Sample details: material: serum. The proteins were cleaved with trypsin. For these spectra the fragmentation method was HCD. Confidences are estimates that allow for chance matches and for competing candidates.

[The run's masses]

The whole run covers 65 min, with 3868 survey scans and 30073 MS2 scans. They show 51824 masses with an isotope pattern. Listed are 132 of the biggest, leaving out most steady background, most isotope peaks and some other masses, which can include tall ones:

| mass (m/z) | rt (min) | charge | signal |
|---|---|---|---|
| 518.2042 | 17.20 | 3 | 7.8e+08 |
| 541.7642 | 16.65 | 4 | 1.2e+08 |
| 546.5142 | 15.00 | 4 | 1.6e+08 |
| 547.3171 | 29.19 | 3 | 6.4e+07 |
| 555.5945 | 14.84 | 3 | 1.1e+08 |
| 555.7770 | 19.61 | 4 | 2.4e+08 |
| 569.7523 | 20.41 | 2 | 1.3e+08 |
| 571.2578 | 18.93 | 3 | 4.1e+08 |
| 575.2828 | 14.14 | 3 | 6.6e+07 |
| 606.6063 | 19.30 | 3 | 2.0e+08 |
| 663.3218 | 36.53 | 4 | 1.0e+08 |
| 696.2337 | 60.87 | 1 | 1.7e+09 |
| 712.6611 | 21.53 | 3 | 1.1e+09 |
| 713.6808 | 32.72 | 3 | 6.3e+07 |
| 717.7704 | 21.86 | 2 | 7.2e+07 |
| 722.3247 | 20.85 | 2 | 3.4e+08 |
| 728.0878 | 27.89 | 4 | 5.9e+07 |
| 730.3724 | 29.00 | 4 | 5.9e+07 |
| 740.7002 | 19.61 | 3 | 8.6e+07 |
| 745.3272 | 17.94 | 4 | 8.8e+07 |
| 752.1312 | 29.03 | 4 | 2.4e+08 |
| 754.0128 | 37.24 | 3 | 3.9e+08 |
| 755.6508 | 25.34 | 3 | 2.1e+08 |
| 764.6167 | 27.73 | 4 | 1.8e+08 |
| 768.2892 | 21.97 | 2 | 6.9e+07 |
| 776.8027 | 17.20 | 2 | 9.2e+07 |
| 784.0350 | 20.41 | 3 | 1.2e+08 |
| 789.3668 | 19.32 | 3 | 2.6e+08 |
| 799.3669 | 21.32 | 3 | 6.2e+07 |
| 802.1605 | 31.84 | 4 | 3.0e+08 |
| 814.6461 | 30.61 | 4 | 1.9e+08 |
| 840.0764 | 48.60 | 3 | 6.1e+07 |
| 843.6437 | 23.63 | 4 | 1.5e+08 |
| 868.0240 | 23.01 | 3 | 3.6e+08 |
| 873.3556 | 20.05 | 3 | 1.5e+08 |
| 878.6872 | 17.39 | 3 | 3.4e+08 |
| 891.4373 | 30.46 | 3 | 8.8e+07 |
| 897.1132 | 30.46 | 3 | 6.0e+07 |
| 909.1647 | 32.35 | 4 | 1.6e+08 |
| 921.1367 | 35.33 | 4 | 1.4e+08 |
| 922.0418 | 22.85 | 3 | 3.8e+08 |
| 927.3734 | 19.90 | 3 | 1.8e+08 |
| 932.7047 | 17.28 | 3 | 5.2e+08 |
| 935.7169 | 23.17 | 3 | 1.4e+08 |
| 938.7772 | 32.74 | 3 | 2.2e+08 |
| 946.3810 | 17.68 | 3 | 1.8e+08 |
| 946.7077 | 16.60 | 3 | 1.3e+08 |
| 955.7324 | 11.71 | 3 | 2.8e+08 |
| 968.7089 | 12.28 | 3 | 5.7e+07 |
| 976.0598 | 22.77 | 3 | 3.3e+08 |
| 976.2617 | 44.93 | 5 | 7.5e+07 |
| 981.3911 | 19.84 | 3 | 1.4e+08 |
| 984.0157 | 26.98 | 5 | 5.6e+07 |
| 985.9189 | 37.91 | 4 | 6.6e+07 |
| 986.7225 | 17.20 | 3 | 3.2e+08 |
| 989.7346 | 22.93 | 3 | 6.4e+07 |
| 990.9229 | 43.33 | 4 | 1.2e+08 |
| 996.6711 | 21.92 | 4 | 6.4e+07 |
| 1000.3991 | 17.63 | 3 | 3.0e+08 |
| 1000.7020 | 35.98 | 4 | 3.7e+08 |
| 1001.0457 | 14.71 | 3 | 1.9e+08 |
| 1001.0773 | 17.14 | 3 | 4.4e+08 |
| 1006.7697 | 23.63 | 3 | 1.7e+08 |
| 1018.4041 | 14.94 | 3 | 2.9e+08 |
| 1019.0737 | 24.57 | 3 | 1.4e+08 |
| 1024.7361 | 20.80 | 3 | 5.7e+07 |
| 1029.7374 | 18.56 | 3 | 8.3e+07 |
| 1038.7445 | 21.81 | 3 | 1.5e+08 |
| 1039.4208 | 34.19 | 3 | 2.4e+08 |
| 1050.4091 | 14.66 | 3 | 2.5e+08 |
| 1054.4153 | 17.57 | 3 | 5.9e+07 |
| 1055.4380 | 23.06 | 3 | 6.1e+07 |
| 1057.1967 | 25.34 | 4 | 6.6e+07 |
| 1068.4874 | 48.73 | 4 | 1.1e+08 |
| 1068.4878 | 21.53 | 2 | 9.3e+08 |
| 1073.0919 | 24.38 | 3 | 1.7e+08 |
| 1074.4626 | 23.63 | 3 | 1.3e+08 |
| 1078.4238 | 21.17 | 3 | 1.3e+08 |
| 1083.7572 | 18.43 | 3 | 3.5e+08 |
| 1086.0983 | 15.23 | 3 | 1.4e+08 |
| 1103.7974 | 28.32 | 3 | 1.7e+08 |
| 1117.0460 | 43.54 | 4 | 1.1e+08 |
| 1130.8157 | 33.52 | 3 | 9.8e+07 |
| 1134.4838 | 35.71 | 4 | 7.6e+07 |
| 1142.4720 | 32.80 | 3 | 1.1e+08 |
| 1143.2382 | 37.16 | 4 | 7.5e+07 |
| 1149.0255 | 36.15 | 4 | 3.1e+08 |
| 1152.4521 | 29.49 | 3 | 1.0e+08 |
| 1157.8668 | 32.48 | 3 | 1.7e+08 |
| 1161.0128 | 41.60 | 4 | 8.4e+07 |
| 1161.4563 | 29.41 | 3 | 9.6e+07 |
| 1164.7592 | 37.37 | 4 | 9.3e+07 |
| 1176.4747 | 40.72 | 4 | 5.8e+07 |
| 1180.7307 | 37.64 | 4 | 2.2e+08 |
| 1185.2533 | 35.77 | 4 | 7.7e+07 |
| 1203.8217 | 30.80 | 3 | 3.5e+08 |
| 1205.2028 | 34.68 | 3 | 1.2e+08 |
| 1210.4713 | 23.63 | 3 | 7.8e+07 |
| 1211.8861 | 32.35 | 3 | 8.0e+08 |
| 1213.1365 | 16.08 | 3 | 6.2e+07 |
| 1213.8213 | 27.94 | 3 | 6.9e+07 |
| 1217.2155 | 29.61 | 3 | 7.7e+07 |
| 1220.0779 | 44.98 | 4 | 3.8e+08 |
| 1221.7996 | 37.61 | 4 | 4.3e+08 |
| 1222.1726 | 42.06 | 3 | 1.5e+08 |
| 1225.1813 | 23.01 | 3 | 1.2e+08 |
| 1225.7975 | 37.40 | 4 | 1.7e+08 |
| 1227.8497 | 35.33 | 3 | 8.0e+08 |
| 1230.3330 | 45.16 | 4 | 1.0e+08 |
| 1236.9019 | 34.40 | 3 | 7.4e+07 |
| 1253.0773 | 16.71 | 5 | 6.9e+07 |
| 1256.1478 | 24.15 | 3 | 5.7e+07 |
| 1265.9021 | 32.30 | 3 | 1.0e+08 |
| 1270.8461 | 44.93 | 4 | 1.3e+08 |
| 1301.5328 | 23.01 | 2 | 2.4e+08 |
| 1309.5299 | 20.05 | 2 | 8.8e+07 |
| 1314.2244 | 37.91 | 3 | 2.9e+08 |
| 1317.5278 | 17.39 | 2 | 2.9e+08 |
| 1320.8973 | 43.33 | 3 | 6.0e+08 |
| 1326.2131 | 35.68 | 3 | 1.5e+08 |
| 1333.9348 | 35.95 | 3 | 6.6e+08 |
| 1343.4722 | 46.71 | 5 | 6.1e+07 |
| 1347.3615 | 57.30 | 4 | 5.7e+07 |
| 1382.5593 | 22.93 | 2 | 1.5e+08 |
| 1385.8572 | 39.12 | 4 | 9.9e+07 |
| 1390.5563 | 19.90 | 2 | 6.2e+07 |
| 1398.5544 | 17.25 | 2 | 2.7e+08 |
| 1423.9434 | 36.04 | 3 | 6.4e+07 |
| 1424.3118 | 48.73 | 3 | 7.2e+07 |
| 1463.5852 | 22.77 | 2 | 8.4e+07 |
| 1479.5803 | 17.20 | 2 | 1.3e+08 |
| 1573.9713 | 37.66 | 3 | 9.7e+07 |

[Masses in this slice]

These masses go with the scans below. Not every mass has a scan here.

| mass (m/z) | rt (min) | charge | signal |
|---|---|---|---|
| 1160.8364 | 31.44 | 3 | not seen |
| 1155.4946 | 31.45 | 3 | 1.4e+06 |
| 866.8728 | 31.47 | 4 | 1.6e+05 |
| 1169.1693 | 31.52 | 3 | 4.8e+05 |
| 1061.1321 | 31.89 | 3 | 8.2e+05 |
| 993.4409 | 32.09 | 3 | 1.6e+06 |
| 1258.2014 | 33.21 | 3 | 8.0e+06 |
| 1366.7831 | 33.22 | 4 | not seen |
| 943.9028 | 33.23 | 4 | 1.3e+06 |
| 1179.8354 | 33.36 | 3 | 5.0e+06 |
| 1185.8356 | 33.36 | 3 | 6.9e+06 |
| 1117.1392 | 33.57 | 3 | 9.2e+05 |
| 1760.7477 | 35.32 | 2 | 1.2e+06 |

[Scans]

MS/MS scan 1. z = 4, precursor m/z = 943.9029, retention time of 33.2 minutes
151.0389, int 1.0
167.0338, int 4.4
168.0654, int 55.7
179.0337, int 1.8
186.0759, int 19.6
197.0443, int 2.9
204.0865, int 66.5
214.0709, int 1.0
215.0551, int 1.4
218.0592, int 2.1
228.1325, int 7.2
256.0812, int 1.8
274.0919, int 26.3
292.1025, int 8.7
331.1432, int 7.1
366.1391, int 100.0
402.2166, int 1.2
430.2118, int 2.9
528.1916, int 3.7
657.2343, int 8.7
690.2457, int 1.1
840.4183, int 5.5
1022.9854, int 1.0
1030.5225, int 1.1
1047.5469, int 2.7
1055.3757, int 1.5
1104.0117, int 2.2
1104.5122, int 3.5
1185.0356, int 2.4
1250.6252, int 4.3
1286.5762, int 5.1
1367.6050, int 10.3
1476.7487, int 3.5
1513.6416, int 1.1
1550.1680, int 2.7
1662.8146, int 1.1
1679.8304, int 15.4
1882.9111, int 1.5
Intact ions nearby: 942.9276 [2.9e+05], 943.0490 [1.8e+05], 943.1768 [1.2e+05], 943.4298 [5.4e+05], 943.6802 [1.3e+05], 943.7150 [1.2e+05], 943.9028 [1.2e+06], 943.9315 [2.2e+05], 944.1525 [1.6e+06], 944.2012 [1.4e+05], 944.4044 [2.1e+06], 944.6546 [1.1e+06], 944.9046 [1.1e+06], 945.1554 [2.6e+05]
Candidate sequences:
1. C(cam)GLVPVLAENYNK carrying about 2296 Da of N-glycan of unsettled composition - 90%
Explained peaks: 366.14 [oxonium HexHexNAc] | 204.09 [oxonium HexNAc] | 168.07 [oxonium HexNAc-2H2O] | 186.08 [oxonium HexNAc-H2O] | 1679.83 [Y1+] | 331.14 [b3+] | 840.42 [Y1++] | 528.19 [oxonium Hex2HexNAc] | 1104.51 [Y4++ isotope] | 1476.75 [Y0+] | 430.21 [b4+] | 1047.55 [y9+] | 1185.04 [Y5++] | 1104.01 [Y4++] | 218.06 [b2+] | 1882.91 [Y2+] | 402.22 [a4+] | 1030.52 [y9-NH3+] | 1022.99 [Y3++]

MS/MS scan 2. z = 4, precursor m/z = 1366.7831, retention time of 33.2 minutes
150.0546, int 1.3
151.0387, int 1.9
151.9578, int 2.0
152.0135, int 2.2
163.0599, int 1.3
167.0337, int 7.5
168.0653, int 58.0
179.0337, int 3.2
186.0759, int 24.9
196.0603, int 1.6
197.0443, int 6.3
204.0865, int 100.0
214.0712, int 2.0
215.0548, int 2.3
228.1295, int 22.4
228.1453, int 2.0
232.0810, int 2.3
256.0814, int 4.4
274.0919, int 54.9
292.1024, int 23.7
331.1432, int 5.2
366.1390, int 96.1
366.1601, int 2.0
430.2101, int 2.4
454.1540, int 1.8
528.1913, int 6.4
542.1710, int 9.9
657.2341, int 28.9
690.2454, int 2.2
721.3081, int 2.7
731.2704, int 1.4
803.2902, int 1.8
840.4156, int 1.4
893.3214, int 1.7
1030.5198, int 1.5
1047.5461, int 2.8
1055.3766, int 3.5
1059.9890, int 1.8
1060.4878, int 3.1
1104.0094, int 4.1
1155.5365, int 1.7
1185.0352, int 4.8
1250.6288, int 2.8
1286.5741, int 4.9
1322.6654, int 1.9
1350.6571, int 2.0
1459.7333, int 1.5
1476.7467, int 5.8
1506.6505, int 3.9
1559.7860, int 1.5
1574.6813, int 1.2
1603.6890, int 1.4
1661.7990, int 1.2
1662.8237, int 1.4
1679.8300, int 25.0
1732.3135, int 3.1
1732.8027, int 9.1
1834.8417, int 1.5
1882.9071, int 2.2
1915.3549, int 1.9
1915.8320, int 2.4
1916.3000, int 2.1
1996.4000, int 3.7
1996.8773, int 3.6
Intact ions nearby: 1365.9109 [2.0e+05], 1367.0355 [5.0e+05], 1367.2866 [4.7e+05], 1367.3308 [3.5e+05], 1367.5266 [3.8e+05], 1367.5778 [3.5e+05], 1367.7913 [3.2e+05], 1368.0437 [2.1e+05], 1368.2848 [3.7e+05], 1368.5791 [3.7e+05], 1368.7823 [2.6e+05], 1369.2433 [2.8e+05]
Candidate sequences: unassigned

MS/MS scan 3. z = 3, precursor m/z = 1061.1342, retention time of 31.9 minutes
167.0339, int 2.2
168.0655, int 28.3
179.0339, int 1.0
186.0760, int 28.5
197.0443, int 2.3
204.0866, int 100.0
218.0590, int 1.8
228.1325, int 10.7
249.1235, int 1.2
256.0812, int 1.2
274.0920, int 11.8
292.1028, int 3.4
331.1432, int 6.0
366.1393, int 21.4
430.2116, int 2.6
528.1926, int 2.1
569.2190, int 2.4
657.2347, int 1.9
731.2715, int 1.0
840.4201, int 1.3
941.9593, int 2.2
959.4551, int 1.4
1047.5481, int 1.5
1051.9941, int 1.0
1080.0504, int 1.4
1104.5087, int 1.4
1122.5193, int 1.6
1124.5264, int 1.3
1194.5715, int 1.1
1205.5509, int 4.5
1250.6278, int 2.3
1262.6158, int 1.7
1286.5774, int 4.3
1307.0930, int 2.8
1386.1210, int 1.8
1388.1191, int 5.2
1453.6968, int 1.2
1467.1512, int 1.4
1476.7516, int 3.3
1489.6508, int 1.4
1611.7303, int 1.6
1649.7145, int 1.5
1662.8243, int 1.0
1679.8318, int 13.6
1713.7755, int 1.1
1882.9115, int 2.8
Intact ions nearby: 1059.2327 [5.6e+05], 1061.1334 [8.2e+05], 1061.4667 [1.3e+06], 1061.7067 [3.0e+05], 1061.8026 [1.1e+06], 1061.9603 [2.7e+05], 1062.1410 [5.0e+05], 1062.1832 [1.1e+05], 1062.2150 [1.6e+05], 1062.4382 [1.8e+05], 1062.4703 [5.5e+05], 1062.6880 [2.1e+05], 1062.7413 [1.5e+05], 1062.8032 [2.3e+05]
Candidate sequences:
1. C(cam)GLVPVLAENYNK with an N-glycan of about 1705 Da, composition not settled - 90%
Explained peaks: 204.09 [oxonium HexNAc] | 186.08 [oxonium HexNAc-H2O] | 168.07 [oxonium HexNAc-2H2O] | 366.14 [oxonium HexHexNAc] | 1679.83 [Y1+] | 331.14 [b3+] | 1476.75 [Y0+] | 1882.91 [Y2+] | 430.21 [b4+] | 941.96 [Y2++] | 528.19 [oxonium Hex2HexNAc] | 218.06 [b2+] | 1047.55 [y9+] | 840.42 [Y1++]

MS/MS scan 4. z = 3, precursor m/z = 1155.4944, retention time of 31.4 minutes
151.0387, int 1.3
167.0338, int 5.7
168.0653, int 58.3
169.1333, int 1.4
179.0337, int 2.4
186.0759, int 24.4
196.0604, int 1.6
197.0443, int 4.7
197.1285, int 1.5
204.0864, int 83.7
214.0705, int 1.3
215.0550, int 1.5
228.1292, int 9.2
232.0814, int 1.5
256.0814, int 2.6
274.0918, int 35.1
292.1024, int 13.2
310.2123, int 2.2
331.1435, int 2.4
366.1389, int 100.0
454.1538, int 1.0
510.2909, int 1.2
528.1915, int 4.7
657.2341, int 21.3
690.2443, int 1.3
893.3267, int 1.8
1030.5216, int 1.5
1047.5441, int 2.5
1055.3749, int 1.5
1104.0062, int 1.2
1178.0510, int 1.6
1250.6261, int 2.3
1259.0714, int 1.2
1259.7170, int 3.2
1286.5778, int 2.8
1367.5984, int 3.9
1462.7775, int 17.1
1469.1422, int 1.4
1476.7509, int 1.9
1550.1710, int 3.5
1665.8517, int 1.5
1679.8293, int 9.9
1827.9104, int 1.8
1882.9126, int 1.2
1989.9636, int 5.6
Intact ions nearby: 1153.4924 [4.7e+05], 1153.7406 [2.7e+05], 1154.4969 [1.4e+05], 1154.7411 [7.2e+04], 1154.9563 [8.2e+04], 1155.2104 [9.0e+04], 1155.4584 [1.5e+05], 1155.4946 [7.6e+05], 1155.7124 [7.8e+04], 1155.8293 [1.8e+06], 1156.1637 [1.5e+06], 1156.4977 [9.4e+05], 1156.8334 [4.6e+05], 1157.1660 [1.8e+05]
Candidate sequences:
1. C(cam)GLVPVLAENYNK with an N-glycan of about 1988 Da, composition not settled - 90%
Explained peaks: 366.14 [oxonium HexHexNAc] | 204.09 [oxonium HexNAc] | 168.07 [oxonium HexNAc-2H2O] | 186.08 [oxonium HexNAc-H2O] | 1679.83 [Y1+] | 528.19 [oxonium Hex2HexNAc] | 1259.72 [y11+] | 1047.54 [y9+] | 331.14 [b3+] | 310.21 [internal-LVP] | 1476.75 [Y0+] | 1030.52 [y9-NH3+] | 197.13 [internal-VP] | 169.13 [internal-VP-CO] | 1882.91 [Y2+] | 510.29 [internal-PVLAE] | 1104.01 [Y4++]

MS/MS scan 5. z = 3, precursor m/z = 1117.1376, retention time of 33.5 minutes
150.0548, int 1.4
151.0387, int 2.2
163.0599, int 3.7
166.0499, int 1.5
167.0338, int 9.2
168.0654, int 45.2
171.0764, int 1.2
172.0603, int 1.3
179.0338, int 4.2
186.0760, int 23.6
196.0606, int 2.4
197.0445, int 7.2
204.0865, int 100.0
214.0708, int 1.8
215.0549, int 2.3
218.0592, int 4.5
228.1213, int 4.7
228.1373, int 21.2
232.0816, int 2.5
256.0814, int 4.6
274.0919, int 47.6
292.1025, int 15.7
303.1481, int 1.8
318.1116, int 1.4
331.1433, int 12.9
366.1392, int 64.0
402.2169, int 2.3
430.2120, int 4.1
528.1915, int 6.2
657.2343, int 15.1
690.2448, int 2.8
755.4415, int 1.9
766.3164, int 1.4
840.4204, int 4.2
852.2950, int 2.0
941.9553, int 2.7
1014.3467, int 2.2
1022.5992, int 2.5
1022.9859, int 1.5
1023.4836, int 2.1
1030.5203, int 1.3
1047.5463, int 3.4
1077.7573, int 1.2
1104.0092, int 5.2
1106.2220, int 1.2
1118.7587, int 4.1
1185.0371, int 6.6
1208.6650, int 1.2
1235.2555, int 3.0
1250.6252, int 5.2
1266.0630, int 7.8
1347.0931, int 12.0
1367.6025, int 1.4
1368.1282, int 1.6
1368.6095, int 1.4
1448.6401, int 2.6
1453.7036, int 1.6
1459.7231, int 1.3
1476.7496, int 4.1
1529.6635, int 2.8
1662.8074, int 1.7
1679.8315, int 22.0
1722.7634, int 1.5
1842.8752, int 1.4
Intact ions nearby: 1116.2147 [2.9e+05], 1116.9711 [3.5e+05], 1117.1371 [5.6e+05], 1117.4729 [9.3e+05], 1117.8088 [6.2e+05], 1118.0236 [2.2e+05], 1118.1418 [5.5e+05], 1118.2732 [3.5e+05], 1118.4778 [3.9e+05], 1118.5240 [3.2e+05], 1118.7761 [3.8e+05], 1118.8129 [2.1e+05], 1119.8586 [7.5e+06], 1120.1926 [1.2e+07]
Candidate sequences:
1. C(cam)GLVPVLAENYN(HexNAc3Hex6NeuAc1)K - 90%
Explained peaks: 204.09 [oxonium HexNAc] | 366.14 [oxonium HexHexNAc] | 274.09 [oxonium NeuAc-H2O] | 168.07 [oxonium HexNAc-2H2O] | 186.08 [oxonium HexNAc-H2O] | 1679.83 [Y1+] | 292.10 [oxonium NeuAc] | 657.23 [oxonium HexHexNAcNeuAc] | 331.14 [b3+] | 1185.04 [Y5++] | 528.19 [oxonium Hex2HexNAc] | 1104.01 [Y4++] | 218.06 [b2+] | 840.42 [Y1++] | 430.21 [b4+] | 1476.75 [Y0+] | 1047.55 [y9+] | 941.96 [Y2++] | 402.22 [a4+] | 1023.48 [Y3++ isotope] | 303.15 [a3+] | 1022.99 [Y3++] | 1030.52 [y9-NH3+]

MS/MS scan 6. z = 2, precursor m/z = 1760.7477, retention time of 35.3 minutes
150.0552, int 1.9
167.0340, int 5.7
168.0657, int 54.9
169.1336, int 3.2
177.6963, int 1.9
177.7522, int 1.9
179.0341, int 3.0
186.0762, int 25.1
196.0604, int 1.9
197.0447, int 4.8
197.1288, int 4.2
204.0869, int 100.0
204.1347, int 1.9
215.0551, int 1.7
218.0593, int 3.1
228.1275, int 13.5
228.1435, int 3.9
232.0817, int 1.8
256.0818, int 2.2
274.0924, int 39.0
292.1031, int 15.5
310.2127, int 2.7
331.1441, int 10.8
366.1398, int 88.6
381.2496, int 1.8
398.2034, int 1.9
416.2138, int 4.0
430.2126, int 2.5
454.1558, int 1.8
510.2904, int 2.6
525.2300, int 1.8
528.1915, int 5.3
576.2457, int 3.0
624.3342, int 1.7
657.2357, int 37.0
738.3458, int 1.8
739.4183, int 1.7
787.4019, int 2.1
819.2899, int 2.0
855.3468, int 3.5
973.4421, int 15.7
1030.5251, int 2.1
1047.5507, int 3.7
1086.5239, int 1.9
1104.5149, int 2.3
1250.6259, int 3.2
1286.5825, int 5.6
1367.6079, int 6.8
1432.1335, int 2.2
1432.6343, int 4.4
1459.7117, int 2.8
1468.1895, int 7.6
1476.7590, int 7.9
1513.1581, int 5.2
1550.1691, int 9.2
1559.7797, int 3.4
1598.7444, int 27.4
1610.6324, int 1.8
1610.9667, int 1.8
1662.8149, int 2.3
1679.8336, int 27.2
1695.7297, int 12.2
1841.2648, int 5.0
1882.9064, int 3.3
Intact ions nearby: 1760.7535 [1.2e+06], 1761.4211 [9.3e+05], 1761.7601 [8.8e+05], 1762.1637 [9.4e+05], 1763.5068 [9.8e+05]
Candidate sequences:
1. C(cam)GLVPVLAENYN(HexNAc4Hex4NeuAc2)K via the M+1 peak - 90%
Explained peaks: 204.09 [oxonium HexNAc] | 366.14 [oxonium HexHexNAc] | 168.07 [oxonium HexNAc-2H2O] | 274.09 [oxonium NeuAc-H2O] | 657.24 [oxonium HexHexNAcNeuAc] | 1679.83 [Y1+] | 186.08 [oxonium HexNAc-H2O] | 292.10 [oxonium NeuAc] | 331.14 [b3+] | 1476.76 [Y0+] | 528.19 [oxonium Hex2HexNAc] | 197.13 [internal-VP] | 1047.55 [y9+] | 1882.91 [Y2+] | 169.13 [internal-VP-CO] | 218.06 [b2+] | 310.21 [internal-LVP] | 510.29 [internal-PVLAE] | 430.21 [b4+] | 1030.53 [y9-NH3+] | 738.35 [y6+] | 381.25 [internal-PVLA] | 624.33 [internal-PVLAEN] | 739.42 [b7+]

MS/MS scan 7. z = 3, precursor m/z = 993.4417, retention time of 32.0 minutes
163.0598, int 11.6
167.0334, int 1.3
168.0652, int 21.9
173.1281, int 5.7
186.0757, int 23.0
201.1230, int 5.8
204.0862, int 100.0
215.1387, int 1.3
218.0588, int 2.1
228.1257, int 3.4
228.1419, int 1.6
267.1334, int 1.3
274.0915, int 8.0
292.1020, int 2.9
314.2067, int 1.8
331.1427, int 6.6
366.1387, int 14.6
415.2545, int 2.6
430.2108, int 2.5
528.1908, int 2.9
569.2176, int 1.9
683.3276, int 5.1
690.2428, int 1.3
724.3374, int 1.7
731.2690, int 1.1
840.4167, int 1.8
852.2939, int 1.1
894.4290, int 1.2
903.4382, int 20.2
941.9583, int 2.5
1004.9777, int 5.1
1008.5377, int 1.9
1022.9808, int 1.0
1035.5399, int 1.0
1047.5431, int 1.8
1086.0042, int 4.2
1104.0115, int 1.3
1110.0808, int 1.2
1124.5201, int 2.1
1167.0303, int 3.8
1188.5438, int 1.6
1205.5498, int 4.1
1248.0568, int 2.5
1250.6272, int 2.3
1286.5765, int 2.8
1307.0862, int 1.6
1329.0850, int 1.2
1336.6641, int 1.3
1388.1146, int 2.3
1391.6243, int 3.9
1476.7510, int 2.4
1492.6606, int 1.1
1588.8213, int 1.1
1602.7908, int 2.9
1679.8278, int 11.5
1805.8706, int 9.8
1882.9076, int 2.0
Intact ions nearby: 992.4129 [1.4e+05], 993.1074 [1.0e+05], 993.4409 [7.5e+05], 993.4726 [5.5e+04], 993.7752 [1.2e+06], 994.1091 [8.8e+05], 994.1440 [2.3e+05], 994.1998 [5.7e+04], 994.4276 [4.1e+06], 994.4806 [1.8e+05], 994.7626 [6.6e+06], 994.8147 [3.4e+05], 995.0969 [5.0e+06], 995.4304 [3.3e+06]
Candidate sequences:
1. C(cam)GLVPVLAENYNK plus an N-glycan near 1502 Da; its composition is open - 90%
Explained peaks: 204.09 [oxonium HexNAc] | 186.08 [oxonium HexNAc-H2O] | 168.07 [oxonium HexNAc-2H2O] | 366.14 [oxonium HexHexNAc] | 1679.83 [Y1+] | 331.14 [b3+] | 528.19 [oxonium Hex2HexNAc] | 430.21 [b4+] | 941.96 [Y2++] | 1476.75 [Y0+] | 218.06 [b2+] | 1882.91 [Y2+] | 840.42 [Y1++] | 1047.54 [y9+] | 1104.01 [Y4++] | 1022.98 [Y3++] | 1035.54 [b10-H2O+]

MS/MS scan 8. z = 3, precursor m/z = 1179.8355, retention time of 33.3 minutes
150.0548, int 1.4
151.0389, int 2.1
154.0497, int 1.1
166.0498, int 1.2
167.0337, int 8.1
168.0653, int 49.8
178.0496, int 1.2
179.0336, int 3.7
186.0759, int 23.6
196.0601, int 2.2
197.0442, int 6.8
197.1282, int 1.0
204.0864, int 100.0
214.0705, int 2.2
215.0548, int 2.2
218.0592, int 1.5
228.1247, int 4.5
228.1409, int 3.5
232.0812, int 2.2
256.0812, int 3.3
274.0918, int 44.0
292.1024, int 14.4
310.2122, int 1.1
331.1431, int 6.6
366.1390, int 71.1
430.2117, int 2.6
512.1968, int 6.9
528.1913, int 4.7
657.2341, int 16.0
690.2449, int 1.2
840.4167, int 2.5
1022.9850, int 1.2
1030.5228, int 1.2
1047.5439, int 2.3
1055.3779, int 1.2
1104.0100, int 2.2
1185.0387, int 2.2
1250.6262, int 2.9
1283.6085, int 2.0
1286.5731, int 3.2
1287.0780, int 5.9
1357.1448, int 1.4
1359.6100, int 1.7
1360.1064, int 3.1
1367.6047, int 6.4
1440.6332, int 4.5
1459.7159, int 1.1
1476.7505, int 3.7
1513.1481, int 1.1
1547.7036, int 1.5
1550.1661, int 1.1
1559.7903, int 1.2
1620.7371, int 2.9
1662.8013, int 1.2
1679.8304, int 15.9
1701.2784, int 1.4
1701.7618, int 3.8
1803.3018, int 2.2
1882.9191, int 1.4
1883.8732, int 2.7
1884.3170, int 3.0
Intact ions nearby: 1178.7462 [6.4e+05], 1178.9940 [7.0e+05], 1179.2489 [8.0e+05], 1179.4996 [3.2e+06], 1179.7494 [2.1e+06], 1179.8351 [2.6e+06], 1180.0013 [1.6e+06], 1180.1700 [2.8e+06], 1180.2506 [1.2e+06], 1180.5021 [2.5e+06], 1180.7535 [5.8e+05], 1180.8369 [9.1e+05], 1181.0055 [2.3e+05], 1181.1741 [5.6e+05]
Candidate sequences:
1. C(cam)GLVPVLAENYN(HexNAc4Hex5Fuc1NeuAc1)K via the M+1 peak - 90%
Explained peaks: 204.09 [oxonium HexNAc] | 366.14 [oxonium HexHexNAc] | 168.07 [oxonium HexNAc-2H2O] | 274.09 [oxonium NeuAc-H2O] | 186.08 [oxonium HexNAc-H2O] | 657.23 [oxonium HexHexNAcNeuAc] | 1679.83 [Y1+] | 292.10 [oxonium NeuAc] | 512.20 [oxonium HexHexNAcFuc] | 331.14 [b3+] | 528.19 [oxonium Hex2HexNAc] | 1476.75 [Y0+] | 430.21 [b4+] | 840.42 [Y1++] | 1047.54 [y9+] | 1104.01 [Y4++] | 1185.04 [Y5++] | 218.06 [b2+] | 1882.92 [Y2+] | 1030.52 [y9-NH3+] | 1022.99 [Y3++] | 310.21 [internal-LVP] | 197.13 [internal-VP]

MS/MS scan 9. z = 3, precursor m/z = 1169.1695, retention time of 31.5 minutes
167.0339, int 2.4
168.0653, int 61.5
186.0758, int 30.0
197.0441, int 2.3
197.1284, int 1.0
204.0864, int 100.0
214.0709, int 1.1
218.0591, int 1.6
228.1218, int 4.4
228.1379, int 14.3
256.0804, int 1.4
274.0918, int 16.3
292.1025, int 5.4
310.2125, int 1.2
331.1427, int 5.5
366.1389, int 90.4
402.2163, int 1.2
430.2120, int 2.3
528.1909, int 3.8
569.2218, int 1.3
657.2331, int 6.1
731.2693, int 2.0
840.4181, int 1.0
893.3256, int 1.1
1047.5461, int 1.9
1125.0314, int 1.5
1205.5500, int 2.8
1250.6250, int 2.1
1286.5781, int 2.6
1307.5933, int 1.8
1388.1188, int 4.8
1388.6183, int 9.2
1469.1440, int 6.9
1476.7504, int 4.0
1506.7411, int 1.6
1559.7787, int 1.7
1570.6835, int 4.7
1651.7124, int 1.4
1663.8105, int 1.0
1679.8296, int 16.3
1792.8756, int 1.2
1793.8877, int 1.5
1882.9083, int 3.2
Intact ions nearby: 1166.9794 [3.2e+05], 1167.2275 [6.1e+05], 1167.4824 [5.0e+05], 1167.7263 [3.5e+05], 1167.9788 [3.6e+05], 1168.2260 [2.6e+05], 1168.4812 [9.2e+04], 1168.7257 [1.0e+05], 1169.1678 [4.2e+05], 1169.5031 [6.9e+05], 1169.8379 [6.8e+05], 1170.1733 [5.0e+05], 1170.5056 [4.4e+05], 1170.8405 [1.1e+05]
Candidate sequences:
1. C(cam)GLVPVLAENYNK carrying about 2029 Da of N-glycan of unsettled composition - 90%
Explained peaks: 204.09 [oxonium HexNAc] | 366.14 [oxonium HexHexNAc] | 168.07 [oxonium HexNAc-2H2O] | 186.08 [oxonium HexNAc-H2O] | 1679.83 [Y1+] | 331.14 [b3+] | 1476.75 [Y0+] | 528.19 [oxonium Hex2HexNAc] | 1882.91 [Y2+] | 430.21 [b4+] | 1047.55 [y9+] | 218.06 [b2+] | 310.21 [internal-LVP] | 402.22 [a4+] | 840.42 [Y1++] | 197.13 [internal-VP]

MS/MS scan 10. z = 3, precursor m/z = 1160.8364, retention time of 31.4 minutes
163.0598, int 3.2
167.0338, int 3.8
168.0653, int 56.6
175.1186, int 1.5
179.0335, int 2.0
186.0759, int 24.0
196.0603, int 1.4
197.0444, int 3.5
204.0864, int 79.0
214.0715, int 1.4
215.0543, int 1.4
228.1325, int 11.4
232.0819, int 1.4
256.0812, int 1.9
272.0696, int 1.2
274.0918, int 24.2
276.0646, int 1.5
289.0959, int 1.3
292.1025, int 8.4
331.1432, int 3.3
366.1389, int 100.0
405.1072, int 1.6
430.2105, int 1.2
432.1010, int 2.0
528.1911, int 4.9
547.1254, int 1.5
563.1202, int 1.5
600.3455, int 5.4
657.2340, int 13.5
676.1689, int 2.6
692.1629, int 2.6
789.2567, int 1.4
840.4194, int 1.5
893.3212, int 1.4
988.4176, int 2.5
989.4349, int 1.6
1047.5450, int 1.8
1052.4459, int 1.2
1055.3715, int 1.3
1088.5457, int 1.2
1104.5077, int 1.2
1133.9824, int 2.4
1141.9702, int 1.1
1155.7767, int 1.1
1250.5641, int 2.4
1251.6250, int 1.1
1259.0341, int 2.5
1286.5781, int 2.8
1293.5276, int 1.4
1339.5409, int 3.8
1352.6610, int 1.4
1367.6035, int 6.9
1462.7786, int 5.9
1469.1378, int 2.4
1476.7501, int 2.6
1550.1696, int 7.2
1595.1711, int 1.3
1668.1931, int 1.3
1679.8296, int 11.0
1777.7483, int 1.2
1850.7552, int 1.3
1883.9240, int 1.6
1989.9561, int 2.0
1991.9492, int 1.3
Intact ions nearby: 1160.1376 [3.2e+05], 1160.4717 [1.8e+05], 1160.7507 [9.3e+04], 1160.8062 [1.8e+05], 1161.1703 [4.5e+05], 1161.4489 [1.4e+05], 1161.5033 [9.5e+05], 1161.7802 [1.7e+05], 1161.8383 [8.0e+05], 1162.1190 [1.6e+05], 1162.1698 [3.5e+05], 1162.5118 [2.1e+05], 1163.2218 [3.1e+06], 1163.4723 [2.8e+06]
Candidate sequences: unassigned

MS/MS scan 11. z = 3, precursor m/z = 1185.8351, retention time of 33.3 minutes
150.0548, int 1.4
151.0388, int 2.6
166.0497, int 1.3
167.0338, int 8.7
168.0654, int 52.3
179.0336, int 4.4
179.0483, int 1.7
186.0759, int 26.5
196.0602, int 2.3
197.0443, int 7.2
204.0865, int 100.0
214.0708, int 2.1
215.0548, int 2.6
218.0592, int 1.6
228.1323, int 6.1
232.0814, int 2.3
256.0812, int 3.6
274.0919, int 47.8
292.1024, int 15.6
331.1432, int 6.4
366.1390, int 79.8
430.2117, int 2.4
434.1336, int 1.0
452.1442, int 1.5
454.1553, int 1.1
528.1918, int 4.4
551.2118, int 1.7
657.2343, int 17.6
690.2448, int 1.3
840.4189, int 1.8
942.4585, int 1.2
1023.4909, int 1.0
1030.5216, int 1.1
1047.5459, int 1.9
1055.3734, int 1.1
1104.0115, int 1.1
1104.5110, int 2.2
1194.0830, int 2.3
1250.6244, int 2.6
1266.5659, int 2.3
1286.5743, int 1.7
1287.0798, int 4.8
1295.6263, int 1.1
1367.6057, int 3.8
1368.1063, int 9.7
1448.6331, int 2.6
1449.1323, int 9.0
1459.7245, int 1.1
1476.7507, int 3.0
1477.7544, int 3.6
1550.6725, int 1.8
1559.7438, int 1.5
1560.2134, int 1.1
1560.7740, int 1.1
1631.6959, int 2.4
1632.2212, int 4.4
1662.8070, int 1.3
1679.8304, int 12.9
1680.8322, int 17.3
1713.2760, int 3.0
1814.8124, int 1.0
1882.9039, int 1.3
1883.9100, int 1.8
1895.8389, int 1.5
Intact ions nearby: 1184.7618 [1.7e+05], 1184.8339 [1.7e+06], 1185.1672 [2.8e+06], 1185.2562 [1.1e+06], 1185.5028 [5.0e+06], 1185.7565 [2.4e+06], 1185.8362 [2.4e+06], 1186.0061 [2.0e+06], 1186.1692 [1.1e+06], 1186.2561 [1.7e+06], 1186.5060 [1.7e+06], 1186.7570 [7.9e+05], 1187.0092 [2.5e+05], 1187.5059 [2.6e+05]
Candidate sequences:
1. C(cam)GLVPVLAENYNK plus an N-glycan near 2077 Da; its composition is open, taking the precursor as the M+2 isotope peak - 90%
Explained peaks: 204.09 [oxonium HexNAc] | 366.14 [oxonium HexHexNAc] | 168.07 [oxonium HexNAc-2H2O] | 186.08 [oxonium HexNAc-H2O] | 1680.83 [Y1+ isotope] | 1679.83 [Y1+] | 331.14 [b3+] | 528.19 [oxonium Hex2HexNAc] | 1477.75 [Y0+ isotope] | 1476.75 [Y0+] | 430.21 [b4+] | 1104.51 [Y4++ isotope] | 1047.55 [y9+] | 1883.91 [Y2+ isotope] | 840.42 [Y1++] | 218.06 [b2+] | 1882.90 [Y2+] | 1030.52 [y9-NH3+] | 1104.01 [Y4++]

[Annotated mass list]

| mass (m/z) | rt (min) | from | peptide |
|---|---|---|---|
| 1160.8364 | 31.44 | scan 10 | not assigned |
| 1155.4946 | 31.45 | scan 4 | C(cam)GLVPVLAENYNK, glycosylated (about 1988 Da of glycan, composition uncertain) |
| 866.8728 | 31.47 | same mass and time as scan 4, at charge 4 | C(cam)GLVPVLAENYNK carrying about 1988 Da of N-glycan of unsettled composition |
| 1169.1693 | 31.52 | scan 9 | C(cam)GLVPVLAENYNK, glycosylated (about 2029 Da of glycan, composition uncertain) |
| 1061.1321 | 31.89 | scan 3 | C(cam)GLVPVLAENYNK, glycosylated (about 1705 Da of glycan, composition uncertain) |
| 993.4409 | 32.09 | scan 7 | C(cam)GLVPVLAENYNK plus an N-glycan near 1502 Da; its composition is open |
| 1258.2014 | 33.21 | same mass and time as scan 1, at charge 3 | C(cam)GLVPVLAENYNK with an N-glycan of about 2296 Da, composition not settled |
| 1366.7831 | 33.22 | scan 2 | not assigned |
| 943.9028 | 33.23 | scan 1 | C(cam)GLVPVLAENYNK with an N-glycan of about 2296 Da, composition not settled |
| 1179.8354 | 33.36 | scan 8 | C(cam)GLVPVLAENYN(HexNAc4Hex5Fuc1NeuAc1)K via the M+1 peak |
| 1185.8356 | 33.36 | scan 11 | C(cam)GLVPVLAENYNK plus an N-glycan near 2077 Da; its composition is open, taking the precursor as the M+2 isotope peak |
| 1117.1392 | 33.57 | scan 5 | C(cam)GLVPVLAENYN(HexNAc3Hex6NeuAc1)K |
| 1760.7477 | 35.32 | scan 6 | C(cam)GLVPVLAENYN(HexNAc4Hex4NeuAc2)K via the M+1 peak |